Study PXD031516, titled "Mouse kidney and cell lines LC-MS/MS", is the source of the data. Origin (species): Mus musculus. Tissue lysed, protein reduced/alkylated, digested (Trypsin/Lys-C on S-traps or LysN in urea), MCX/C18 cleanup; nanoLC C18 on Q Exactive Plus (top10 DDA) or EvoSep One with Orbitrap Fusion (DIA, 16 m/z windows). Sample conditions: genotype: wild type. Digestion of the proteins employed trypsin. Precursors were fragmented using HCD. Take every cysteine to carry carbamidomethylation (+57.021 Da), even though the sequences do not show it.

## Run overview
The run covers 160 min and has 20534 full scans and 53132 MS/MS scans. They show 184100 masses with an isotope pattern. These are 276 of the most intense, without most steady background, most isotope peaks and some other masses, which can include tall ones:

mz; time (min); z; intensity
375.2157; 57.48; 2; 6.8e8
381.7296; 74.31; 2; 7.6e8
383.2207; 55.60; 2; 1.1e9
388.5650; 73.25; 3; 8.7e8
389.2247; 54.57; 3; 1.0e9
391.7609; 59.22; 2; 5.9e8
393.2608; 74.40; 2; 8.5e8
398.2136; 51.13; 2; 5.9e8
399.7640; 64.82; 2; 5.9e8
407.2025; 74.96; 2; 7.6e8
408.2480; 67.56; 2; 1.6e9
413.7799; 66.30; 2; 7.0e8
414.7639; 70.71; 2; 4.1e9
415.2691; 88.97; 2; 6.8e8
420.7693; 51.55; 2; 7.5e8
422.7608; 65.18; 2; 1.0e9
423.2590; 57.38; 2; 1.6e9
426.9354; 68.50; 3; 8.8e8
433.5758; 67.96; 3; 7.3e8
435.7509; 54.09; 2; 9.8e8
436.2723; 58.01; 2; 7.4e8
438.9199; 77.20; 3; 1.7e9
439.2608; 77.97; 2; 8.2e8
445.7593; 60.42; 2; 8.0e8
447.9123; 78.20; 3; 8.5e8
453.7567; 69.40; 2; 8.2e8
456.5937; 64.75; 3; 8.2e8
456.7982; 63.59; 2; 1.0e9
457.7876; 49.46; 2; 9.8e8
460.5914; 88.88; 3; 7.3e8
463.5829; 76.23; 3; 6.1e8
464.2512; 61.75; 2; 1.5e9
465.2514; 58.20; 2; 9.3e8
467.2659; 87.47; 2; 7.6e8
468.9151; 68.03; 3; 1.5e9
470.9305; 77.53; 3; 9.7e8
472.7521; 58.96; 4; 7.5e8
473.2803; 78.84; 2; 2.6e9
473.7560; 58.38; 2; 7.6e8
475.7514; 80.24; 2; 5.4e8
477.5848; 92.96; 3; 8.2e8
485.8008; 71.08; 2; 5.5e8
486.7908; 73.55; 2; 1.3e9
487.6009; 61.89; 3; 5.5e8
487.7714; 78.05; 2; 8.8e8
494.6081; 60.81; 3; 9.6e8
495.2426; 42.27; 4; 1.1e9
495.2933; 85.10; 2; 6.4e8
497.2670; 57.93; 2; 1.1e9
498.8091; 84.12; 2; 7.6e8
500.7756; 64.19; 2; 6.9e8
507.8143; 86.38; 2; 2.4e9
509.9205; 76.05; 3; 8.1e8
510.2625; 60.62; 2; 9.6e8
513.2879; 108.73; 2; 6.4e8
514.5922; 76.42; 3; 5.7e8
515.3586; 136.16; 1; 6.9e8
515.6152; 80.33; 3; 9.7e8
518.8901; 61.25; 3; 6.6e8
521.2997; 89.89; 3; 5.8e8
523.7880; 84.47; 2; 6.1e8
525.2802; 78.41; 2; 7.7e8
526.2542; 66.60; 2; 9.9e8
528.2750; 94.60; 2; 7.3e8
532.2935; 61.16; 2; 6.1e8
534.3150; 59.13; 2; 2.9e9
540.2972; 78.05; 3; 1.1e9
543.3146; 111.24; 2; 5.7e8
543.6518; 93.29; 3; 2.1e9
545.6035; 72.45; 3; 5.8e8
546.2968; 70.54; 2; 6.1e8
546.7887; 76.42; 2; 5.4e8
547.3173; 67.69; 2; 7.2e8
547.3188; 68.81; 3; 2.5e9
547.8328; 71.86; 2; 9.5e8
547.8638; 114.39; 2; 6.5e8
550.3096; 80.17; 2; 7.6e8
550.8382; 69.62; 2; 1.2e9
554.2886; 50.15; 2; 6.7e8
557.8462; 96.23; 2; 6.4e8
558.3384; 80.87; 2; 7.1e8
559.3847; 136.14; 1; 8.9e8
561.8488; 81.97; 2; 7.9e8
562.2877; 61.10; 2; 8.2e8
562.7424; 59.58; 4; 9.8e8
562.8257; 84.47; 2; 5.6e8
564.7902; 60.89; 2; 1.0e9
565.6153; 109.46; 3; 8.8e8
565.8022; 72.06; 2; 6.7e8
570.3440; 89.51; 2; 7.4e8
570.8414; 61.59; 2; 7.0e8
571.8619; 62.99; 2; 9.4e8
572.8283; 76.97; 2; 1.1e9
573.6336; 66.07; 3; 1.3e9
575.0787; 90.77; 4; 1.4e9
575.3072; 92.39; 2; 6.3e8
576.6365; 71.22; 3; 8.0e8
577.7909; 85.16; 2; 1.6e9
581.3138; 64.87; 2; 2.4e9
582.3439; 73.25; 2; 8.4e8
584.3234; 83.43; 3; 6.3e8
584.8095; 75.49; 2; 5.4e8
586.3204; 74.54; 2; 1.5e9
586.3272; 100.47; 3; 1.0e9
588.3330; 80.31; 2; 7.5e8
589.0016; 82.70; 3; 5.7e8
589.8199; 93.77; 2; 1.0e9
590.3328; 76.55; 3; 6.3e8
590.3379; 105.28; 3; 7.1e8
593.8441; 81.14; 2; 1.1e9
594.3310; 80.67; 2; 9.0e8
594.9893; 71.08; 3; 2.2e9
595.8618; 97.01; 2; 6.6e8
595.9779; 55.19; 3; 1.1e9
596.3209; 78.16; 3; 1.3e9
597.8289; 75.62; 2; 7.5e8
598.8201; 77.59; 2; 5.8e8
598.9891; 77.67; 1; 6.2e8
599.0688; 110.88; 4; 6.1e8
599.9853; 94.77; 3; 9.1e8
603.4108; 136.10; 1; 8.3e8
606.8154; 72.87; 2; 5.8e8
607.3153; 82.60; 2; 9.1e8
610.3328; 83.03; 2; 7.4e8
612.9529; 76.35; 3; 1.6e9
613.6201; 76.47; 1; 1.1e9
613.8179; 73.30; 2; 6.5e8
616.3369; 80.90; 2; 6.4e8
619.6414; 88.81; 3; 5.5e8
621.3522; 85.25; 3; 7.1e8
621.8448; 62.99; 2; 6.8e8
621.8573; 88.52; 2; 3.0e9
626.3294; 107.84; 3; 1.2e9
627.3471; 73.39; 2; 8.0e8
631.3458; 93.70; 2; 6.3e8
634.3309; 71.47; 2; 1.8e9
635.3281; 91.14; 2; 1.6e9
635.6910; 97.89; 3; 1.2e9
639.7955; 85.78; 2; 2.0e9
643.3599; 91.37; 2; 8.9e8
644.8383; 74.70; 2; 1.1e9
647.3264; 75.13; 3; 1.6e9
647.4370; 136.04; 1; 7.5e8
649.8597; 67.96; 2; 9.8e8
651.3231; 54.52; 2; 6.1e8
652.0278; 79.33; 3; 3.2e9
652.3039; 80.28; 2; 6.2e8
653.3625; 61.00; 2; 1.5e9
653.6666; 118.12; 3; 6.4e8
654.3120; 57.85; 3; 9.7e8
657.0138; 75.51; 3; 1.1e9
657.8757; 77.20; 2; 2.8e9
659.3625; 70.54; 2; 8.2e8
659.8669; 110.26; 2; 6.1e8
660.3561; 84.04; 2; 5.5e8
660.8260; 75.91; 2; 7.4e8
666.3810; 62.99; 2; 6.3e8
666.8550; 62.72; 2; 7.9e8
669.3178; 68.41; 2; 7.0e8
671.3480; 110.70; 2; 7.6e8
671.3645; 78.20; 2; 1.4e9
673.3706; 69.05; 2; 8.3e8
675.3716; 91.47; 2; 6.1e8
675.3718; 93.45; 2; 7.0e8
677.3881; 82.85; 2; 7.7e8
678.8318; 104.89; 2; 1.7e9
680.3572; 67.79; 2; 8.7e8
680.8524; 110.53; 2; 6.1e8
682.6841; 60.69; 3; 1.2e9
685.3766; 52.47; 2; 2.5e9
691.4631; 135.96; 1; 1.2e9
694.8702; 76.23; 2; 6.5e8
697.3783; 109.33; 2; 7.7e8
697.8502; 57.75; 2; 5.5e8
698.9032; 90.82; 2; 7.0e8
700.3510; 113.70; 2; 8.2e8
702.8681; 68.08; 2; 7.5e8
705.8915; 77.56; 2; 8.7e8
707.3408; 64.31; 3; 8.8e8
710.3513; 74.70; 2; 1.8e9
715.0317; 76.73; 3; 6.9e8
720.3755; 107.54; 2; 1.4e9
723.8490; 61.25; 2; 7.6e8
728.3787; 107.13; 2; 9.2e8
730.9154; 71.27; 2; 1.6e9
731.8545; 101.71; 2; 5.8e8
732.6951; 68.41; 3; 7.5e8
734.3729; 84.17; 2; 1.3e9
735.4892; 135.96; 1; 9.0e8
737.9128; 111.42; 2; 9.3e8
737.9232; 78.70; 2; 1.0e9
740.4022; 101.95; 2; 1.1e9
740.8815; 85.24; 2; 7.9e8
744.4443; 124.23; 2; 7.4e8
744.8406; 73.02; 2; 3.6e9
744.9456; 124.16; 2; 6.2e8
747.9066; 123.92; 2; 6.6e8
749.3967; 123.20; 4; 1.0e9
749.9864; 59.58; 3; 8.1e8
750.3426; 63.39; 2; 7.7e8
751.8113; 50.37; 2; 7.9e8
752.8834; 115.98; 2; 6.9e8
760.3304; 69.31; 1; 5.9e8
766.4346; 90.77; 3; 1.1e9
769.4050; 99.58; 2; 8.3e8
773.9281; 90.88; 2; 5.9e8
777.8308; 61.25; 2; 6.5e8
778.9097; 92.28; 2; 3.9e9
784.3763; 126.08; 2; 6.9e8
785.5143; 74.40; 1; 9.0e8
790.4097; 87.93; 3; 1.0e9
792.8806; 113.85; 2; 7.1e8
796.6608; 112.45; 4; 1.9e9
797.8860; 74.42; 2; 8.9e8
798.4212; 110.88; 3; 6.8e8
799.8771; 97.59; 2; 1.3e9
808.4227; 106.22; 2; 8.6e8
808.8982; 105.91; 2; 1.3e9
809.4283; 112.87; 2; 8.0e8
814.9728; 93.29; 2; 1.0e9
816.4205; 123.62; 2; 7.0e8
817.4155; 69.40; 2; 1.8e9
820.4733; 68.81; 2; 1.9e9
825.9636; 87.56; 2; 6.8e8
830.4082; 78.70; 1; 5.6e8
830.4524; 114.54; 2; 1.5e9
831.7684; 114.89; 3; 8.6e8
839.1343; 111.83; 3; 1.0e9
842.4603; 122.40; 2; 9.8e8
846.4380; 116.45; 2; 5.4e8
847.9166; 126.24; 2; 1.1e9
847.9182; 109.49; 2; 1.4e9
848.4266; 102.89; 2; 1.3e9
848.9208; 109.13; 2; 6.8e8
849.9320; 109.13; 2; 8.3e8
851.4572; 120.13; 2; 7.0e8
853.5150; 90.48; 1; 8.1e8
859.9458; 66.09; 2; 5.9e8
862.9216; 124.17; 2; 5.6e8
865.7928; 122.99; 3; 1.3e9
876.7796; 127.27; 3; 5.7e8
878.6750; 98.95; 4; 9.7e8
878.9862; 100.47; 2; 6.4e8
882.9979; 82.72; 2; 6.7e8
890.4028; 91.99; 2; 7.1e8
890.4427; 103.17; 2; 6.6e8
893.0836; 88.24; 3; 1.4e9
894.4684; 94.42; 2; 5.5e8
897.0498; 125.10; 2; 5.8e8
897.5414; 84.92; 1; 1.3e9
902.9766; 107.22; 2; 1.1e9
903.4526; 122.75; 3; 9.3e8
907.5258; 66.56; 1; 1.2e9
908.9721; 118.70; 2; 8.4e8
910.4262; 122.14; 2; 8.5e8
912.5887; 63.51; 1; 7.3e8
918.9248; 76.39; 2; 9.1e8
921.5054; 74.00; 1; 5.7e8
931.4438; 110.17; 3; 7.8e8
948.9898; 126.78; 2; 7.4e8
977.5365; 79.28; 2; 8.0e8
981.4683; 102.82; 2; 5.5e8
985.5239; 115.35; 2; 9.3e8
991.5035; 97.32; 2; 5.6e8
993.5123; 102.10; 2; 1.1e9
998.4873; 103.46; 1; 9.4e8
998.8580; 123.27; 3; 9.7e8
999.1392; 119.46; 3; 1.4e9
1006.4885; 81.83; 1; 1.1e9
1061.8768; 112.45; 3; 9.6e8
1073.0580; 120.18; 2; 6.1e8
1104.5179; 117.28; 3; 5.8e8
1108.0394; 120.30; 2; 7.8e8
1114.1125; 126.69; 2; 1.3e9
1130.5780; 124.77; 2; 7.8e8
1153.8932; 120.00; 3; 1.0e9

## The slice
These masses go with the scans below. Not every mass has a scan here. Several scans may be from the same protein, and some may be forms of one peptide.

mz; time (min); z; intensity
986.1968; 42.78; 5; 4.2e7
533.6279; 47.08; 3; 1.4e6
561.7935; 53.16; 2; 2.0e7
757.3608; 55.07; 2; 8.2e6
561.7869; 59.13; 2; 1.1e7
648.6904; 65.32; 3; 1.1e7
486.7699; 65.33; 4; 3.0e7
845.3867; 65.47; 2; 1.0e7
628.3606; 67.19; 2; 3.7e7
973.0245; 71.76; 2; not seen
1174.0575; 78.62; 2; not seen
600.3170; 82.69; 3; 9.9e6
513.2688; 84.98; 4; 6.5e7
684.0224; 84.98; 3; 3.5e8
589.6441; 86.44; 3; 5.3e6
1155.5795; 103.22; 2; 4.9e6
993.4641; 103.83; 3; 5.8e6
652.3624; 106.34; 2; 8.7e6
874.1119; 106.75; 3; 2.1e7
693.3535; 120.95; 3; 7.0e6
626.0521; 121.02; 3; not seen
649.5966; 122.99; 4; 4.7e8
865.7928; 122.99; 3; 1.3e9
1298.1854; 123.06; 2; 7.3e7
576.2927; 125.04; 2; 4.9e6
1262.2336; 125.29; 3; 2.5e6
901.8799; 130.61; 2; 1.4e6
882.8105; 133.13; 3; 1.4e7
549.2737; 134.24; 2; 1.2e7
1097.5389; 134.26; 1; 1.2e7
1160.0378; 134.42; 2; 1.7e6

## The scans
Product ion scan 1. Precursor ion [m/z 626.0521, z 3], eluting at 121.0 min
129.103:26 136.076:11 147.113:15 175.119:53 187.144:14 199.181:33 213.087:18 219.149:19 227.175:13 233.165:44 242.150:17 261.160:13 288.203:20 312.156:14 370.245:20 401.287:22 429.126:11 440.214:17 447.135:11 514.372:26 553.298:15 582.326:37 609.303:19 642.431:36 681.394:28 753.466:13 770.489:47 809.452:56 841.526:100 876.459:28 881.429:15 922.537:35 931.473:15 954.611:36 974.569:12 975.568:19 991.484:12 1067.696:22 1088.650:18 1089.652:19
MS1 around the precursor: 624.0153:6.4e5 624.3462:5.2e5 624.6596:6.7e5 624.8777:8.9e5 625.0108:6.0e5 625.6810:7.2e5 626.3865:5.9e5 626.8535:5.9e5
Leading candidate: KQLPDVQLLAQQLLLR
Match probability: 0.99
Source protein: Prostaglandin G/H synthase 1 (Ptgs1, P22437)
Marked peaks: y7 (841.526) | b7 (809.452) | y1 (175.119) | y6 (770.489) | b5 (582.326) | y5 (642.431) | y8 (954.611) | b8 (922.537) | internal-LL-CO (199.181) | b6 (681.394) | y4 (514.372) | y9 (1067.696) | y3 (401.287) | y2 (288.203) | b3 (370.245) | b10-H2O iso1 (1089.652) | b10-H2O (1088.650) | internal-PD (213.087) | internal-PDVQ (440.214) | internal-QL (242.150) | internal-PDVQL (553.298) | internal-PDV (312.156) | y6-NH3 (753.466) | internal-LL (227.175)

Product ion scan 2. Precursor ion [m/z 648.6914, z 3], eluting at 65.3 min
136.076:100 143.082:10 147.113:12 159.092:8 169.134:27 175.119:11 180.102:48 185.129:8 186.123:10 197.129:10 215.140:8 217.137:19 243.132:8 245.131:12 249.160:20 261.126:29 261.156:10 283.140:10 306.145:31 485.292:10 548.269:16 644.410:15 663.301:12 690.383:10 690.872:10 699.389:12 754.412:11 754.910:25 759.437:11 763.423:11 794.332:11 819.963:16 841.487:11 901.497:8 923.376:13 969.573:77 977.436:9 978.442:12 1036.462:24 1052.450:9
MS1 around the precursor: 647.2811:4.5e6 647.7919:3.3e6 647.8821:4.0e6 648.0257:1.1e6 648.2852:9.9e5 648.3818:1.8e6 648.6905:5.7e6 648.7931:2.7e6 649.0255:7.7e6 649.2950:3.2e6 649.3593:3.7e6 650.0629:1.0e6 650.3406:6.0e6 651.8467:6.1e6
Leading candidate: AAYLQENGKPLDEVLRK
Match probability: 0.99
Source protein: Annexin A1 (Anxa1, P10107)
Marked peaks: imm(Y) (136.076) | y8 (969.573) | b3 (306.145) | y13-NH3(2+) (754.910) | y14(2+) (819.963) | y5 (644.410) | y12(2+) (699.389) | y1 (147.113) | y6 (759.437) | y13(2+) (763.423) | y13-H2O(2+) (754.412) | y8(2+) (485.292) | y12-NH3(2+) (690.872) | internal-GK (186.123) | y12-H2O(2+) (690.383) | b2 (143.082) | y15(2+) (901.497)
Probable second peptide in the scan: LM(ox)IEMDGTENK, charge 2, m/z 648.80; its peaks: b2 (261.126) | y2 (261.156) | y5 (548.269) | y7 (794.332) | y8 (923.376) | y9 (1036.462)

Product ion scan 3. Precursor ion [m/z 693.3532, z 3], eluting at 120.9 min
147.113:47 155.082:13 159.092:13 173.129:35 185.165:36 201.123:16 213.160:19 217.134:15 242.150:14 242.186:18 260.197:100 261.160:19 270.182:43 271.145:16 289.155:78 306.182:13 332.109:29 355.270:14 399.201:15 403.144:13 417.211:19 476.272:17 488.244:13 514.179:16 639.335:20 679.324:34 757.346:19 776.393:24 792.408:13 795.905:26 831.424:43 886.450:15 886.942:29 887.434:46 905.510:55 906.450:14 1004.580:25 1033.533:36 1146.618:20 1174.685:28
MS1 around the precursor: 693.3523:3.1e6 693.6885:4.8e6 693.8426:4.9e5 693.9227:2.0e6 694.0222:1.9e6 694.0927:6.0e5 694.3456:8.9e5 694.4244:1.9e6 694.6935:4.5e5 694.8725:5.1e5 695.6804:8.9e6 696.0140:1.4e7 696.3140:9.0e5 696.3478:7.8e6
Leading candidate: (fo)-FLQASEDLLKEHYTDLK
Match probability: 0.85
Other contenders: something else (0.15)
Source protein: Nucleoside diphosphate kinase A (Nme1, P15532)
Marked peaks: y2 (260.197) | b2 (289.155) | y1 (147.113) | y7-H2O (887.434) | y14(2+) (831.424) | y8 (1033.533) | internal-SED (332.109) | y15-NH3(2+) (886.942) | y13(2+) (795.905) | y6 (776.393) | y9 (1146.618) | y5 (639.335) | a2 (261.160) | b3 (417.211) | y2-H2O (242.186) | y4 (476.272) | b2-H2O (271.145) | b3-H2O (399.201) | y15-H2O(2+) (886.450) | internal-LQ (242.150) | internal-LLK (355.270) | internal-ASED (403.144)

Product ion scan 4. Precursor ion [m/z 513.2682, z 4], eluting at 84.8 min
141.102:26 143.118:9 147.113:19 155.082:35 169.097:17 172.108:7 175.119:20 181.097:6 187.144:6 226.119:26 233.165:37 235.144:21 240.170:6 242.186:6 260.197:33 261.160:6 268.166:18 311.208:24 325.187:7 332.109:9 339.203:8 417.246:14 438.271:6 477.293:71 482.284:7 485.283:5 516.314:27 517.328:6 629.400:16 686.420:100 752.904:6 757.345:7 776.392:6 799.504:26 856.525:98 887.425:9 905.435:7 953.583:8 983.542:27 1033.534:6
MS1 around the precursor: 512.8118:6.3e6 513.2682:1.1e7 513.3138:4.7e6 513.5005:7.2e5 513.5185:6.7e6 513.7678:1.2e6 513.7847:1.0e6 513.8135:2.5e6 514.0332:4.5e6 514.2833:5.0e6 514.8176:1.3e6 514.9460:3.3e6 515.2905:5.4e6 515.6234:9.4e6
Compared with scan 3, the neutral mass is about 27.99 Da lighter. Shared peaks include scan 3's y1, y2, y6 and y8. Shifted by that mass: scan 3's b2 to 261.160.
Leading candidate: FLQASEDLLKEHYTDLK
Match probability: 0.90
Source protein: Nucleoside diphosphate kinase A (Nme1, P15532)
Marked peaks: a2 (233.165) | y2 (260.197) | y1 (147.113) | y7 (905.435) | y2-H2O (242.186) | y6 (776.392) | b2 (261.160) | y8 (1033.534)
Probable second peptide in the scan: APGLGLVLER, charge 2, m/z 512.81; its peaks: b2 (169.097) | y1 (175.119) | b3 (226.119) | b4 (339.203) | y3 (417.246) | y4 (516.314) | y5 (629.400) | y6 (686.420) | y7 (799.504) | y8 (856.525) | y9 (953.583)

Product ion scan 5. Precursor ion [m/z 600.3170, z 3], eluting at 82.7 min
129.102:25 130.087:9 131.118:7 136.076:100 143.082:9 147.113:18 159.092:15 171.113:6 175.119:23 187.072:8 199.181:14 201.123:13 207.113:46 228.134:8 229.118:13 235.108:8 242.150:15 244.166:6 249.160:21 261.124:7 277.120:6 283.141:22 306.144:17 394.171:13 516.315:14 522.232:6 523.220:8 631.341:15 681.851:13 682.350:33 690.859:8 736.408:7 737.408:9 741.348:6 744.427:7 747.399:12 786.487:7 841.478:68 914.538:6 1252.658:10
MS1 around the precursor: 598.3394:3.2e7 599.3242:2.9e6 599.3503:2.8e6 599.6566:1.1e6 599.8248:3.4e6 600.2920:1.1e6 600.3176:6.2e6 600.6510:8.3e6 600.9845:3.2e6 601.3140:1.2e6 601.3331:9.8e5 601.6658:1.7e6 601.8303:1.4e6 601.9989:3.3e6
Relative to scan 2, the neutral mass is about 145.12 Da lighter. Recurring here: that scan's b2 and b3. Shifted by that mass, divided by the ion's charge: scan 2's y13(2+) to 690.859 (y12(2+) here), y14(2+) to 747.399 (y13(2+) here).
Leading candidate: AAYLQEN(-nh3)GKPLDEVLR
Match probability: 0.55
Other contenders: AAYLQ(-nh3)ENGKPLDEVLR (0.20); something else (0.25)
Localization is not certain.
Source protein: Annexin A1 (Anxa1, P10107), if the peptide is right
Marked peaks, taking the likeliest candidate: imm(Y) (136.076) | y7 (841.478) | internal-AY-CO (207.113) | y12-NH3(2+) (682.350) | y1 (175.119) | internal-N(-nh3)GK (283.141) | b3 (306.144) | internal-LQ (242.150) | y5 (631.341) | y4 (516.315) | internal-LD-CO (201.123) | y12-H2O(2+) (681.851) | internal-LD (229.118) | y13(2+) (747.399) | y11 (1252.658) | b2 (143.082) | y12(2+) (690.859) | internal-AY (235.108) | y6 (744.427)

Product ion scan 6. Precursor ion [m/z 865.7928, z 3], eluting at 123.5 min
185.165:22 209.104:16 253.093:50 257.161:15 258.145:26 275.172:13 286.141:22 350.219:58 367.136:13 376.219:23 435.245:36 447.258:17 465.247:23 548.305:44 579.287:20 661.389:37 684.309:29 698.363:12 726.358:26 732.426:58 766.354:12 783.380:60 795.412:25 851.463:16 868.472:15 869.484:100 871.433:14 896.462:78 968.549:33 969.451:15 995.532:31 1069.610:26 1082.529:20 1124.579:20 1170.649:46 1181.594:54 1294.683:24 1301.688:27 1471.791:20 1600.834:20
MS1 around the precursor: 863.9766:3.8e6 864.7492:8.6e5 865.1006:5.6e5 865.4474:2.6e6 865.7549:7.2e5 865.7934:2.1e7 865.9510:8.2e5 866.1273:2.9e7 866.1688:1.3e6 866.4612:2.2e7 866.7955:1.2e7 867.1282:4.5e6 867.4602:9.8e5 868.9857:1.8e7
Leading candidate: VIHDNFGIVEGLMTTVHAITATQK
Match probability: 0.99
Source protein: Glyceraldehyde-3-phosphate dehydrogenase (Gapdh, P16858)
Marked peaks: y8 (869.484) | b8 (896.462) | b7 (783.380) | b3 (350.219) | y7 (732.426) | b11 (1181.594) | internal-HD (253.093) | y11 (1170.649) | y5 (548.305) | y6 (661.389) | y8(2+) (435.245) | y9 (968.549) | b9 (995.532) | y12 (1301.688) | b6 (726.358) | y2-NH3 (258.145) | y10 (1069.610) | b12 (1294.683) | y3 (376.219) | b4 (465.247) | internal-VEG (286.141) | a2 (185.165) | y15 (1600.834) | y14 (1471.791) | b5 (579.287) | b10 (1124.579) | y4 (447.258) | internal-HA (209.104) | a8 (868.472) | y2-H2O (257.161) | y2 (275.172) | internal-HDN (367.136) | b7-NH3 (766.354) | a6 (698.363)

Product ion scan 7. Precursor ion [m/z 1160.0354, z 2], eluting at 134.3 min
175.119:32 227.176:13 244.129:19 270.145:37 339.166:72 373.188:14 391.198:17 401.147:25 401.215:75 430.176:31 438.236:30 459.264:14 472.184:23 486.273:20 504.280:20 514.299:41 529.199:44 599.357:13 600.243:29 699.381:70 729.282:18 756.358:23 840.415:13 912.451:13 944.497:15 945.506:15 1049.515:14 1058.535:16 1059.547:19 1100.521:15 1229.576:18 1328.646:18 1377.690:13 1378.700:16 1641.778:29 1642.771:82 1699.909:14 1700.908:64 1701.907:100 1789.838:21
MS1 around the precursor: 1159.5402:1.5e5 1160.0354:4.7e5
Leading candidate: (fo)-WGEAGAEYVVESTGVFTTMEK
Match probability: 0.90
Source protein: Glyceraldehyde-3-phosphate dehydrogenase (Gapdh, P16858)
Marked peaks: b5 (529.199) | b6 (600.243) | b3 (401.147) | b4 (472.184) | y6 (756.358) | y12 (1328.646) | b7 (729.282) | y11 (1229.576) | y10 (1100.521) | y8 (912.451)

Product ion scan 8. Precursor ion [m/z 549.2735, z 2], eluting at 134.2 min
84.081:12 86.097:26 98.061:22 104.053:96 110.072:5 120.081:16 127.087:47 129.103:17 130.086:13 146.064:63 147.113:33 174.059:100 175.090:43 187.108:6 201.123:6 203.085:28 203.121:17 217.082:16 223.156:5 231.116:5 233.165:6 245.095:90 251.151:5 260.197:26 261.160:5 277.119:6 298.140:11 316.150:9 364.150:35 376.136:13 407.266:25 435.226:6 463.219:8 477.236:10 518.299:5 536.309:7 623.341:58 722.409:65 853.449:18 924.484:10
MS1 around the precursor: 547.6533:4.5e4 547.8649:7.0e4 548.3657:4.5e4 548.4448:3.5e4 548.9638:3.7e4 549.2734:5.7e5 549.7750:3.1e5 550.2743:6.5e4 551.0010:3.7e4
Leading candidate: (ac)-MAMVSEFLK
Match probability: 0.99
Source protein: Annexin A1 (Anxa1, P10107)
Marked peaks: b1 (174.059) | imm(M) (104.053) | b2 (245.095) | y6 (722.409) | a1 (146.064) | y5 (623.341) | internal-AM-CO (175.090) | internal-SEF (364.150) | y1 (147.113) | internal-AM (203.085) | imm(L/I) (86.097) | y2 (260.197) | y3 (407.266) | y7 (853.449) | internal-MV-CO (203.121) | y1-H2O (129.103) | internal-SE (217.082) | imm(F) (120.081) | b3 (376.136) | y1-NH3 (130.086) | imm(K-NH3) (84.081) | internal-VSE-H2O (298.140) | internal-SEFL (477.236) | y8 (924.484) | internal-VSE (316.150) | internal-VSEF (463.219) | y4 (536.309) | internal-VS (187.108) | internal-FL-CO (233.165) | internal-EF (277.119) | internal-MV (231.116) | internal-FL (261.160) | y4-H2O (518.299)

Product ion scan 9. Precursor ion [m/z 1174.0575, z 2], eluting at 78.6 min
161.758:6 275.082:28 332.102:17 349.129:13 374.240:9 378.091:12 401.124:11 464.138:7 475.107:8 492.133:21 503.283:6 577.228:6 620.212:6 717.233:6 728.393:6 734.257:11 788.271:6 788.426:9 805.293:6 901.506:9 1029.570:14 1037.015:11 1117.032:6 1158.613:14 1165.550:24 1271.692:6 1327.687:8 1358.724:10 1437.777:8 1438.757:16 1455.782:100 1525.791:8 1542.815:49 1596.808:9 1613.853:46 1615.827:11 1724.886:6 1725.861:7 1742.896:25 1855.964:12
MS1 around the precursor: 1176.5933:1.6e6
Leading candidate: NCGCLEASPSLEQLREENLK
Match probability: 0.99
Source protein: Arginine--tRNA ligase, cytoplasmic (Rars1, Q9D0I9)
Marked peaks: y12 (1455.782) | y13 (1542.815) | y14 (1613.853) | b2 (275.082) | y15 (1742.896) | precursor-NH3(2+) (1165.550) | b4 (492.133) | b3 (332.102) | y12-NH3 (1438.757) | y8 (1029.570) | y9 (1158.613) | y16 (1855.964) | internal-CGC (378.091) | b6 (734.257) | y18(2+) (1037.015) | y11 (1358.724) | y6 (788.426) | y14-NH3 (1596.808) | y3 (374.240) | y7 (901.506) | b4-NH3 (475.107) | y12-H2O (1437.777) | y13-NH3 (1525.791) | a4 (464.138) | y15-NH3 (1725.861) | y12(2+) (728.393) | b7-NH3 (788.271) | b6-NH3 (717.233) | y15-H2O (1724.886) | y19(2+) (1117.032) | b7 (805.293) | y4 (503.283) | y10 (1271.692)

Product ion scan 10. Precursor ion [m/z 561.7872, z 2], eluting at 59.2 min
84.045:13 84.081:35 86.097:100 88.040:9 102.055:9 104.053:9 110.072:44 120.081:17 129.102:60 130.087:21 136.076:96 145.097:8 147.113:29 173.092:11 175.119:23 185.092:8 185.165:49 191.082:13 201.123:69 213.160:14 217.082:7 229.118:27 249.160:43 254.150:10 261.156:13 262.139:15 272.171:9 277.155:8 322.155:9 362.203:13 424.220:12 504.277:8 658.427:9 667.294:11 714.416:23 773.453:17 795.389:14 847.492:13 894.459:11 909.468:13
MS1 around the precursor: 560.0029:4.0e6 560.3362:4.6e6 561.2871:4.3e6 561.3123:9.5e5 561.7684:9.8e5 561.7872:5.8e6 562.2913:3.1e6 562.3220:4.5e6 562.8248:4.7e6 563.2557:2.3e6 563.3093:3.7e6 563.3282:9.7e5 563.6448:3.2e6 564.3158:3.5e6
Leading candidate: DIVKEFEDK
Match probability: 0.99
Source protein: Arginine--tRNA ligase, cytoplasmic (Rars1, Q9D0I9)
Marked peaks: imm(L/I) (86.097) | a2 (201.123) | y1-H2O (129.102) | imm(K-NH3) (84.081) | y1 (147.113) | b2 (229.118) | y1-NH3 (130.087) | imm(F) (120.081) | y2 (262.139) | y6 (795.389) | imm(E-H2O) (84.045) | y7 (894.459) | y5 (667.294) | a1 (88.040) | imm(E) (102.055) | y8(2+) (504.277)

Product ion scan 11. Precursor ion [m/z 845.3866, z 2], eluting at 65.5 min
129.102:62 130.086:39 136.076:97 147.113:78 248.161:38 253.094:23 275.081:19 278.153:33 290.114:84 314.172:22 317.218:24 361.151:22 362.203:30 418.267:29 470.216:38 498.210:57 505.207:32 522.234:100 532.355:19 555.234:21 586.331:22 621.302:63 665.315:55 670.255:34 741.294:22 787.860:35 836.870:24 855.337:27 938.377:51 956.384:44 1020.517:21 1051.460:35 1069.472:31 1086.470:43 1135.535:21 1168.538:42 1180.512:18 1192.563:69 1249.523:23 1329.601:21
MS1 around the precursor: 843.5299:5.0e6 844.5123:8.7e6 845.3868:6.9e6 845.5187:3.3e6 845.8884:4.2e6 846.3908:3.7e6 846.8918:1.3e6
Leading candidate: (fo)-FNAHGDANTIVCNTK
Match probability: 0.85
Other contenders: something else (0.15)
Source protein: Galectin-1 (Lgals1, P16045)
Marked peaks: y4 (522.234) | b2 (290.114) | y1 (147.113) | y11 (1192.563) | y5 (621.302) | y1-H2O (129.102) | b4 (498.210) | y12(2+) (665.315) | b9-H2O (938.377) | b9 (956.384) | b11 (1168.538) | y1-NH3 (130.086) | y2 (248.161) | a4 (470.216) | b10-H2O (1051.460) | b6 (670.255) | y4-NH3 (505.207) | b10 (1069.472) | y3 (362.203) | b8 (855.337) | precursor-NH3(2+) (836.870) | b7 (741.294) | b3 (361.151) | y9 (1020.517) | b5 (555.234) | y10 (1135.535) | internal-CN (275.081)

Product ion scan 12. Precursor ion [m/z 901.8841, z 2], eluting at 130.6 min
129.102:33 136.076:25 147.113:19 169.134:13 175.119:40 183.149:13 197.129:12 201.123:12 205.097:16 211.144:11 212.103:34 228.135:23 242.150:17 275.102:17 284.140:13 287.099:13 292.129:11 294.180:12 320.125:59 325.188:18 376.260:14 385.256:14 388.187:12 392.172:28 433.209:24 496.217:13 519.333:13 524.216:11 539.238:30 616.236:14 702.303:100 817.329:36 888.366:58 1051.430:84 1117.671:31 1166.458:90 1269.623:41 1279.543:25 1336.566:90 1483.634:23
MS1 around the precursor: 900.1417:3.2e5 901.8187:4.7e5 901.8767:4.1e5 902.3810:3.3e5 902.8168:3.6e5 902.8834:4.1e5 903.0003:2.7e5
Leading candidate: DGFFGLDYADYFGCR
Match probability: 0.90
Source protein: Laminin subunit alpha-5 (Lama5, Q61001)
Marked peaks: y5 (702.303) | y9 (1166.458) | y11 (1336.566) | y8 (1051.430) | b3 (320.125) | y7 (888.366) | y1 (175.119) | y6 (817.329) | y4 (539.238) | y3 (392.172) | y10 (1279.543) | imm(Y) (136.076) | internal-FGLD (433.209) | y12 (1483.634) | internal-GF (205.097) | a5 (496.217) | a3 (292.129) | b5 (524.216)

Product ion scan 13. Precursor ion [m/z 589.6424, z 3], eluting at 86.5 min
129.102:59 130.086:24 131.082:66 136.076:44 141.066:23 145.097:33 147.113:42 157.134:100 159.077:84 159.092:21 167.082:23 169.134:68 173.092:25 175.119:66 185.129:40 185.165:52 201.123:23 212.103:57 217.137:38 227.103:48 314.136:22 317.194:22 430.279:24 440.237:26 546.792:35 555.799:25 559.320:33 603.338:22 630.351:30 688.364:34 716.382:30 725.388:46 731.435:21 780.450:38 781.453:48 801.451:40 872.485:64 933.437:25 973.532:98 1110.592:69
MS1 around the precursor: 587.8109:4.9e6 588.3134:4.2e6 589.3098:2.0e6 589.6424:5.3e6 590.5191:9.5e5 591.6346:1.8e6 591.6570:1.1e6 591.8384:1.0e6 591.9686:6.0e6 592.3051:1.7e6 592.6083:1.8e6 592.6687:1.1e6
Leading candidate: ASASPELHTALEELAAR via the M+1 peak
Match probability: 0.99
Source protein: F-box/LRR-repeat protein 8 (Fbxl8, Q8CIG9)
Marked peaks: internal-AL-CO (157.134) | y9 (973.532) | b2 (159.077) | y10 (1110.592) | a2 (131.082) | y1 (175.119) | y8 (872.485) | b3-H2O (212.103) | internal-PE (227.103) | y13(2+) (725.388) | internal-AL (185.129) | y7 (801.451) | y10-H2O(2+) (546.792) | y6 (688.364) | internal-TA-CO (145.097) | y5 (559.320) | y13-H2O(2+) (716.382) | internal-TA (173.092) | y10(2+) (555.799) | y4 (430.279) | b2-H2O (141.066) | y11-H2O(2+) (603.338) | y3 (317.194) | internal-SPE (314.136)

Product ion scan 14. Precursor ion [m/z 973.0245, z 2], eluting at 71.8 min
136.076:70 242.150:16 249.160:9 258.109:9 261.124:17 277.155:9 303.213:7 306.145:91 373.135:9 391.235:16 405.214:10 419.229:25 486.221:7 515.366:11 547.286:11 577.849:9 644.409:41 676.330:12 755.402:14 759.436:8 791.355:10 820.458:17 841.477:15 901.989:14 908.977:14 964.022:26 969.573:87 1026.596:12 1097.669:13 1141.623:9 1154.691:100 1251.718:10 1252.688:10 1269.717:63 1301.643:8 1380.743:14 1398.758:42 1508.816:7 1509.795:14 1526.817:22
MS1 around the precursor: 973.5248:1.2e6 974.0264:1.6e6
Compared with scan 2, this peptide measures about 0.98 Da heavier. Recurring here: scan 2's b3, y5, y6 and y8. Moved by the same mass, divided by the ion's charge: that scan's y14(2+) to 820.458, y15(2+) to 901.989.
Leading candidate: AAYLQEN(deam)GKPLDEVLRK
Match probability: 0.99
Source protein: Annexin A1 (Anxa1, P10107)
Marked peaks: y10 (1154.691) | b3 (306.145) | y8 (969.573) | imm(Y) (136.076) | y11 (1269.717) | y12 (1398.758) | y5 (644.409) | precursor-H2O(2+) (964.022) | b4 (419.229) | y13 (1526.817) | y14(2+) (820.458) | internal-LQ (242.150) | a4 (391.235) | y15(2+) (901.989) | y13-NH3 (1509.795) | y13-NH3(2+) (755.402) | y12-H2O (1380.743) | y9 (1097.669) | b6 (676.330) | y4 (515.366) | b5 (547.286) | y11-NH3 (1252.688) | internal-YLQ (405.214) | b7 (791.355) | y11-H2O (1251.718) | y10(2+) (577.849) | internal-QEN(deam) (373.135) | internal-YL (277.155) | internal-YL-CO (249.160) | internal-QE (258.109) | b12 (1301.643) | y6 (759.436) | y2 (303.213) | internal-LQEN(deam) (486.221) | y13-H2O (1508.816)

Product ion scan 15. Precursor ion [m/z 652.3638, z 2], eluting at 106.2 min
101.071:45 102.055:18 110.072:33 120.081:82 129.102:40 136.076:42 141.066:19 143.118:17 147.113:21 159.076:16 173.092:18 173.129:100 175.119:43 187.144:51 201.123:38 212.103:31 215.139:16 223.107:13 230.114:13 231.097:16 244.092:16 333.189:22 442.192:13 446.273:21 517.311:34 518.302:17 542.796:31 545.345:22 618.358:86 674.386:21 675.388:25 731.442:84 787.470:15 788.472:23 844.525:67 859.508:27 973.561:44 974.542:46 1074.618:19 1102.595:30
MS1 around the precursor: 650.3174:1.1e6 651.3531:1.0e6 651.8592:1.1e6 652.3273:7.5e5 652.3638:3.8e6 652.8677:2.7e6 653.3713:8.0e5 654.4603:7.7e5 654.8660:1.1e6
Leading candidate: GTATELLTALASR
Match probability: 0.99
Source protein: F-box/LRR-repeat protein 8 (Fbxl8, Q8CIG9)
Marked peaks: y6 (618.358) | y7 (731.442) | y8 (844.525) | y9 (973.561) | y1 (175.119) | y5 (517.311) | b3-H2O (212.103) | y3 (333.189) | y4 (446.273) | y10 (1074.618) | b2-H2O (141.066) | imm(E) (102.055) | b2 (159.076) | b3 (230.114) | b5-H2O (442.192)

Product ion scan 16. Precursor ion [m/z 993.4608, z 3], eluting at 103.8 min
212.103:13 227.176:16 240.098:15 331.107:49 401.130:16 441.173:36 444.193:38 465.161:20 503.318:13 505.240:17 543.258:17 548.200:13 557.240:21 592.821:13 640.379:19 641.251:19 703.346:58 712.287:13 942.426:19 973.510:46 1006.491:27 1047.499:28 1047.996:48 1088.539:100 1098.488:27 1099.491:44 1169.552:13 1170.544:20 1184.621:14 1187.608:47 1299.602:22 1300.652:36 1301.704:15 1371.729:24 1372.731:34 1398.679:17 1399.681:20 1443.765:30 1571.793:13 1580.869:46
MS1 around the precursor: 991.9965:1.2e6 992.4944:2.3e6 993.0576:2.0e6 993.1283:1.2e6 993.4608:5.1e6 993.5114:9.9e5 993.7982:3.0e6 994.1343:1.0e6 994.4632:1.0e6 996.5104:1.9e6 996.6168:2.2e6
Leading candidate: FSDDTVTAEPNNDAEALVN(deam)GFEHSGLVK via the M+1 peak
Match probability: 0.90
Source protein: Protein bicaudal D homolog 2 (Bicd2, Q921C5)
Marked peaks: y10 (1088.539) | y11 (1187.608) | y9 (973.510) | internal-PNND (441.173) | y13 iso1 (1372.731) | y19(2+) (1006.491) | y13 (1371.729) | b4 (465.161) | y6 (640.379) | internal-PNNDAE (641.251) | y5 (503.318) | b5-H2O (548.200)

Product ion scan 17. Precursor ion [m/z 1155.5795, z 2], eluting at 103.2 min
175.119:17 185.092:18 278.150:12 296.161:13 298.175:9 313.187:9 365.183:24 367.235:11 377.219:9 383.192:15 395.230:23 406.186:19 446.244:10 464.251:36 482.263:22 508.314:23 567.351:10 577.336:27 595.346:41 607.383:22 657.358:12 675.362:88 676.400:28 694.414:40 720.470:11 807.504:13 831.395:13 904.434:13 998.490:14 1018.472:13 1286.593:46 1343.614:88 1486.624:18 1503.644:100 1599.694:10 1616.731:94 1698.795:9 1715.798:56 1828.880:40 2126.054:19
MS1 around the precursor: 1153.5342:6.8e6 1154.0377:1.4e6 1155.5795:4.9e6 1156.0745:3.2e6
Leading candidate: SPPTVLVICGPGNNGGDGLVCAR
Match probability: 0.90
Source protein: NAD(P)H-hydrate epimerase (Naxe, Q8K4Z3)
Marked peaks: y15 (1503.644) | y16 (1616.731) | y14 (1343.614) | y6 (675.362) | y17 (1715.798) | y13 (1286.593) | b6 (595.346) | b7 (694.414) | y18 (1828.880) | b5-H2O (464.251) | b7-H2O (676.400) | b6-H2O (577.336) | b4-H2O (365.183) | internal-PPTVL (508.314) | internal-PPTV (395.230) | internal-PPTVLV (607.383) | b5 (482.263) | y21 (2126.054) | y3 (406.186) | y15-NH3 (1486.624) | b2 (185.092) | y1 (175.119) | b4 (383.192) | y9 (904.434) | y10 (1018.472) | b8 (807.504) | internal-PPT (296.161) | internal-PPT-H2O (278.150) | a6 (567.351) | y16-NH3 (1599.694) | internal-PTV (298.175)

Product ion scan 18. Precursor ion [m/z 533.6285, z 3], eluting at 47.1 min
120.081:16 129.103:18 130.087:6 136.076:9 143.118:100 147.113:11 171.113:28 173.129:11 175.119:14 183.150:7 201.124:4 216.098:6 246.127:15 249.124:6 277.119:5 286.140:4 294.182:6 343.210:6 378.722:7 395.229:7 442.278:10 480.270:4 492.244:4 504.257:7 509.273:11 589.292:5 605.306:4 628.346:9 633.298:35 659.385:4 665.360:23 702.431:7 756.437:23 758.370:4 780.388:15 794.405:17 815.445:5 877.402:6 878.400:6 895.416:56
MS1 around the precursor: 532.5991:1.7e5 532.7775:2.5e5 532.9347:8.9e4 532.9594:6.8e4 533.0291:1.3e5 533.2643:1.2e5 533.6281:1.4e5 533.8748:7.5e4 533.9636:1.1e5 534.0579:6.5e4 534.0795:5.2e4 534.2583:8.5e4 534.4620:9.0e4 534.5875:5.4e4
Leading candidate: RFEAEPLPENIRK
Match probability: 0.90
Source protein: Phosphatidylinositol 4-kinase type 2-beta (Pi4k2b, Q8CBQ5)
Marked peaks: b5 (633.298) | y6 (756.437) | y1-H2O (129.103) | imm(F) (120.081) | y1 (147.113) | y6(2+) (378.722) | b4 (504.257) | y1-NH3 (130.087) | y5 (659.385) | a5 (605.306)

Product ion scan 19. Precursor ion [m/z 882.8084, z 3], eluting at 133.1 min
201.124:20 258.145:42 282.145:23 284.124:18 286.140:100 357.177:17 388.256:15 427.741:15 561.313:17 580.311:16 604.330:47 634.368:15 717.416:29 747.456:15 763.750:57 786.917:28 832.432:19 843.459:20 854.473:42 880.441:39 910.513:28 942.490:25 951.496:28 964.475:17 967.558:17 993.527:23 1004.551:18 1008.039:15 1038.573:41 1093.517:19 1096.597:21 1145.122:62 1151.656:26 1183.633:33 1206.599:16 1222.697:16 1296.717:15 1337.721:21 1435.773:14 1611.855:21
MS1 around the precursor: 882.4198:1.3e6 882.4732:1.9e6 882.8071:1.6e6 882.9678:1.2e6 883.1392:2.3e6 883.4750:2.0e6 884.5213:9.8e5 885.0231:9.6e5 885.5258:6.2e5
Leading candidate: DGLAPPSPSLVSDLLSELHISEIQK via the M+1 peak
Match probability: 0.99
Source protein: Protein bicaudal D homolog 2 (Bicd2, Q921C5)
Marked peaks: b3 (286.140) | y21(2+) (1145.122) | y5 (604.330) | a3 (258.145) | y7 (854.473) | y10 (1183.633) | y6 (717.416) | internal-PPS (282.145) | y9 (1096.597) | y14 (1611.855) | internal-SL (201.124) | y18(2+) (1004.551) | b4 (357.177) | y8 (967.558) | y7(2+) (427.741) | y11 (1296.717) | y3 (388.256)

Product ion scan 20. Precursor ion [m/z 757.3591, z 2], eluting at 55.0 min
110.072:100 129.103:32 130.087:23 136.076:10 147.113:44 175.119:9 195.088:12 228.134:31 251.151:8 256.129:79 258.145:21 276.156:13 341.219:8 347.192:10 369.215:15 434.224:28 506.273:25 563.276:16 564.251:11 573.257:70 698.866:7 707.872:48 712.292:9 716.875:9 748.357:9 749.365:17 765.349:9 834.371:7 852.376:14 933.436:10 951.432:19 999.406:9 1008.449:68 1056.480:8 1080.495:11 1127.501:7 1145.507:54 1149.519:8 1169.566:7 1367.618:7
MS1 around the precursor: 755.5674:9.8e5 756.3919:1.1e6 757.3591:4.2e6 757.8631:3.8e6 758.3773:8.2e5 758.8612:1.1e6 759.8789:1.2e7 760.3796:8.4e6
Leading candidate: (fo)-NIIHGSDSVESAEK
Match probability: 0.85
Other contenders: something else (0.15)
Source protein: a variant or close relative of Nucleoside diphosphate kinase A (Nme1, P15532)
Marked peaks: imm(H) (110.072) | b2 (256.129) | y11(2+) (573.257) | y10 (1008.449) | y11 (1145.507) | y1 (147.113) | y1-H2O (129.103) | a2 (228.134) | y4 (434.224) | b4 (506.273) | y1-NH3 (130.087) | y2-H2O (258.145) | y9 (951.432) | y7 (749.365) | b3 (369.215) | y2 (276.156) | internal-HG (195.088) | b10 (1080.495) | y11-H2O(2+) (564.251) | y3 (347.192) | b9-H2O (933.436) | b7 (765.349) | precursor-H2O(2+) (748.357) | internal-IH (251.151) | b11-H2O (1149.519) | a3 (341.219) | b8-H2O (834.371) | y11-H2O (1127.501) | b13 (1367.618)

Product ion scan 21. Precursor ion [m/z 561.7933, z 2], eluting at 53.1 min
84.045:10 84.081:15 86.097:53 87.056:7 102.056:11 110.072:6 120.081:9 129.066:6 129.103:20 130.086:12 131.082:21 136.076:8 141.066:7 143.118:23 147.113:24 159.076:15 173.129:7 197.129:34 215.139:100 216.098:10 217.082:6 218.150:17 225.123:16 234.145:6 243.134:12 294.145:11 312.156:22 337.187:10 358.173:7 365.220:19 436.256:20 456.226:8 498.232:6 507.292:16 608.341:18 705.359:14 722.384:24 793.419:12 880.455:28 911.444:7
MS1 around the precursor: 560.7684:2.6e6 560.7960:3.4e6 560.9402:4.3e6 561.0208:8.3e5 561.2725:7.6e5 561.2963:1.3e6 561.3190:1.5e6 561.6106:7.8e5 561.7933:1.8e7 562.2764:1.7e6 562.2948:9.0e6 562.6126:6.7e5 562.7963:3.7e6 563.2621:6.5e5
Leading candidate: ELSANTAAFAK
Match probability: 0.99
Source protein: Sorting nexin-2 (Snx2, Q9CWK8)
Marked peaks: a2 (215.139) | imm(L/I) (86.097) | y9 (880.455) | y7 (722.384) | y1 (147.113) | b3-H2O (312.156) | internal-SA-CO (131.082) | y4 (436.256) | y1-H2O (129.103) | y3 (365.220) | y6 (608.341) | y2 (218.150) | b2-H2O (225.123) | y5 (507.292) | imm(K-NH3) (84.081) | internal-SA (159.076) | y7-NH3 (705.359) | y8 (793.419) | b2 (243.134) | y1-NH3 (130.086) | a1 (102.056) | internal-NT (216.098) | imm(E-H2O) (84.045) | imm(F) (120.081) | internal-ANTA (358.173) | imm(N) (87.056) | internal-SA-H2O (141.066)

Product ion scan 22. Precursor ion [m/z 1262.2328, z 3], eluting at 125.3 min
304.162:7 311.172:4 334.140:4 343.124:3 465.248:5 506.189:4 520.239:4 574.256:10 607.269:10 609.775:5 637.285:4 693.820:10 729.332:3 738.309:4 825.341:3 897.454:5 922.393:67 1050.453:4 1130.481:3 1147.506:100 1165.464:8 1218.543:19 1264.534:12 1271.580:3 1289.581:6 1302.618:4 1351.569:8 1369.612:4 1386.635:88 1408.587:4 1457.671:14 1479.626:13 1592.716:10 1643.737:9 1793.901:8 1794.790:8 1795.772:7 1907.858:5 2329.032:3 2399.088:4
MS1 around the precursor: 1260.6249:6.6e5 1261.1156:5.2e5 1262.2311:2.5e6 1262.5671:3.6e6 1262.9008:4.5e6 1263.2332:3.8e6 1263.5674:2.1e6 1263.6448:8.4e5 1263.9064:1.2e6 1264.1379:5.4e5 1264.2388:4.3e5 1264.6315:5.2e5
Leading candidate: DASSYLMMEHVSGALSDLSFGEAPAAPQPSMSSEER
Match probability: 0.99
Source protein: Glycogenin-1 (Gyg1, Q9R062)
Marked peaks: y10 (1147.506) | y13 (1386.635) | y8 (922.393) | y11 (1218.543) | y14 (1457.671) | b14 (1479.626) | b11 (1264.534) | y10(2+) (574.256) | y13(2+) (693.820) | b15 (1592.716) | y5 (607.269) | y16 (1643.737) | b12 (1351.569) | b10 (1165.464) | y2 (304.162) | y12 (1289.581) | y11(2+) (609.775) | b18 (1907.858) | internal-PAAPQ (465.248) | b6 (637.285) | y4 (520.239) | b5-H2O (506.189) | y13-NH3 (1369.612) | y9 (1050.453) | internal-APAA (311.172) | internal-FGE (334.140) | y6 (738.309) | b13 (1408.587) | y10-NH3 (1130.481) | y7 (825.341) | y12-H2O (1271.580) | b4-H2O (343.124) | y14(2+) (729.332)

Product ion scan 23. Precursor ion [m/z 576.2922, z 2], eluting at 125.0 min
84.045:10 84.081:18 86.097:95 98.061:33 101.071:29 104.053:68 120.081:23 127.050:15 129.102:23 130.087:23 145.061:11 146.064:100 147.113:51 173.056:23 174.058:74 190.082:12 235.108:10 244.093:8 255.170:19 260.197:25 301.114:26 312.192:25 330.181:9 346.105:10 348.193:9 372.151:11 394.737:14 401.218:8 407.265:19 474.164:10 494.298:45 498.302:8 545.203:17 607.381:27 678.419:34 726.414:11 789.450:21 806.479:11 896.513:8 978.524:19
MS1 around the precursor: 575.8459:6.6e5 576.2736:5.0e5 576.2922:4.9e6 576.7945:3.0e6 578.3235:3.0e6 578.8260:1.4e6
Leading candidate: (ac)-MGDQALSFLK
Match probability: 0.99
Source protein: ADP/ATP translocase 1 (Slc25a4, P48962)
Marked peaks: a1 (146.064) | imm(L/I) (86.097) | b1 (174.058) | imm(M) (104.053) | y1 (147.113) | y4 (494.298) | y6 (678.419) | imm(Q) (101.071) | y5 (607.381) | internal-GDQ (301.114) | y2 (260.197) | internal-GD (173.056) | imm(F) (120.081) | y1-NH3 (130.087) | y1-H2O (129.102) | y7-NH3 (789.450) | y3 (407.265) | y9 (978.524) | imm(K-NH3) (84.081) | b5 (545.203) | y7-H2O(2+) (394.737) | internal-GD-CO (145.061) | y7 (806.479) | internal-GDQA (372.151) | b3 (346.105) | imm(Q-NH3) (84.045) | internal-SF (235.108) | b4 (474.164) | internal-LSF-H2O (330.181) | internal-LSF (348.193) | internal-DQ (244.093)

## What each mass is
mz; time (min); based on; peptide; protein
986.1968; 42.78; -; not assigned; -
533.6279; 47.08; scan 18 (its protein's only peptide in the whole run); RFEAEPLPENIRK; Pi4k2b (rests on one peptide)
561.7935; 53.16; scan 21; ELSANTAAFAK; Snx2
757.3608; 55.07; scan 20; (fo)-NIIHGSDSVESAEK; a variant or close relative of Nme1
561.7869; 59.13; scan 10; DIVKEFEDK; Rars1
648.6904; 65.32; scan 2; AAYLQENGKPLDEVLRK; Anxa1
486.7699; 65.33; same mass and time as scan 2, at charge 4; AAYLQENGKPLDEVLRK; Anxa1
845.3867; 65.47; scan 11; (fo)-FNAHGDANTIVCNTK; Lgals1
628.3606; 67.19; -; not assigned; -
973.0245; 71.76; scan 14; AAYLQEN(deam)GKPLDEVLRK; Anxa1
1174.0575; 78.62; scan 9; NCGCLEASPSLEQLREENLK; Rars1
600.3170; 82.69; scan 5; AAYLQEN(-nh3)GKPLDEVLR (uncertain); Anxa1, if the peptide is right
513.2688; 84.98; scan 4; FLQASEDLLKEHYTDLK; Nme1
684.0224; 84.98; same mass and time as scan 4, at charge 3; FLQASEDLLKEHYTDLK; Nme1
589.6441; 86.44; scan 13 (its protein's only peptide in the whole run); ASASPELHTALEELAAR via the M+1 peak; Fbxl8 (rests on one peptide)
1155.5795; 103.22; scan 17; SPPTVLVICGPGNNGGDGLVCAR; Naxe
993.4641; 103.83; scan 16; FSDDTVTAEPNNDAEALVN(deam)GFEHSGLVK via the M+1 peak; Bicd2
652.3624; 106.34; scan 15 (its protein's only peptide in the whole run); GTATELLTALASR; Fbxl8 (rests on one peptide)
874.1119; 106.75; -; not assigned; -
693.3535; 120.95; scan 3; (fo)-FLQASEDLLKEHYTDLK; Nme1
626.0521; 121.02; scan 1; KQLPDVQLLAQQLLLR; Ptgs1
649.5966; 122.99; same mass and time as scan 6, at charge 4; VIHDNFGIVEGLMTTVHAITATQK; Gapdh
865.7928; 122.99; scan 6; VIHDNFGIVEGLMTTVHAITATQK; Gapdh
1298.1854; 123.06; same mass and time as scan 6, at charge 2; VIHDNFGIVEGLMTTVHAITATQK; Gapdh
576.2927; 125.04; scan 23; (ac)-MGDQALSFLK; Slc25a4
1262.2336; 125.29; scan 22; DASSYLMMEHVSGALSDLSFGEAPAAPQPSMSSEER; Gyg1
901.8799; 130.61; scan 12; DGFFGLDYADYFGCR; Lama5
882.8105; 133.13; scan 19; DGLAPPSPSLVSDLLSELHISEIQK via the M+1 peak; Bicd2
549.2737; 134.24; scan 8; (ac)-MAMVSEFLK; Anxa1
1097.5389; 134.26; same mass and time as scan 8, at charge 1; (ac)-MAMVSEFLK; Anxa1
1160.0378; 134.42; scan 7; (fo)-WGEAGAEYVVESTGVFTTMEK; Gapdh

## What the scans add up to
- Scans 2, 8 and 14: 2 peptides of Annexin A1 (Anxa1, P10107). These scans cover residues 1-9 and 82-98 of its 346 residues. Scan 5 may belong here too.
- Scans 3, 4 and 20: 2 peptides of Nucleoside diphosphate kinase A (Nme1, P15532) or of its close relatives.
- Scans 6 and 7: 2 peptides of Glyceraldehyde-3-phosphate dehydrogenase (Gapdh, P16858). These scans cover residues 85-105 and 161-184 of its 333 residues.
- Scans 9 and 10: 2 peptides of Arginine--tRNA ligase, cytoplasmic (Rars1, Q9D0I9). These scans cover residues 31-50 and 344-352 of its 660 residues.
- Scans 13 and 15: 2 peptides of F-box/LRR-repeat protein 8 (Fbxl8, Q8CIG9). These scans cover residues 87-99 and 310-326 of its 374 residues.
- Scans 16 and 19: 2 peptides of Protein bicaudal D homolog 2 (Bicd2, Q921C5). These scans cover residues 285-312 and 325-349 of its 820 residues.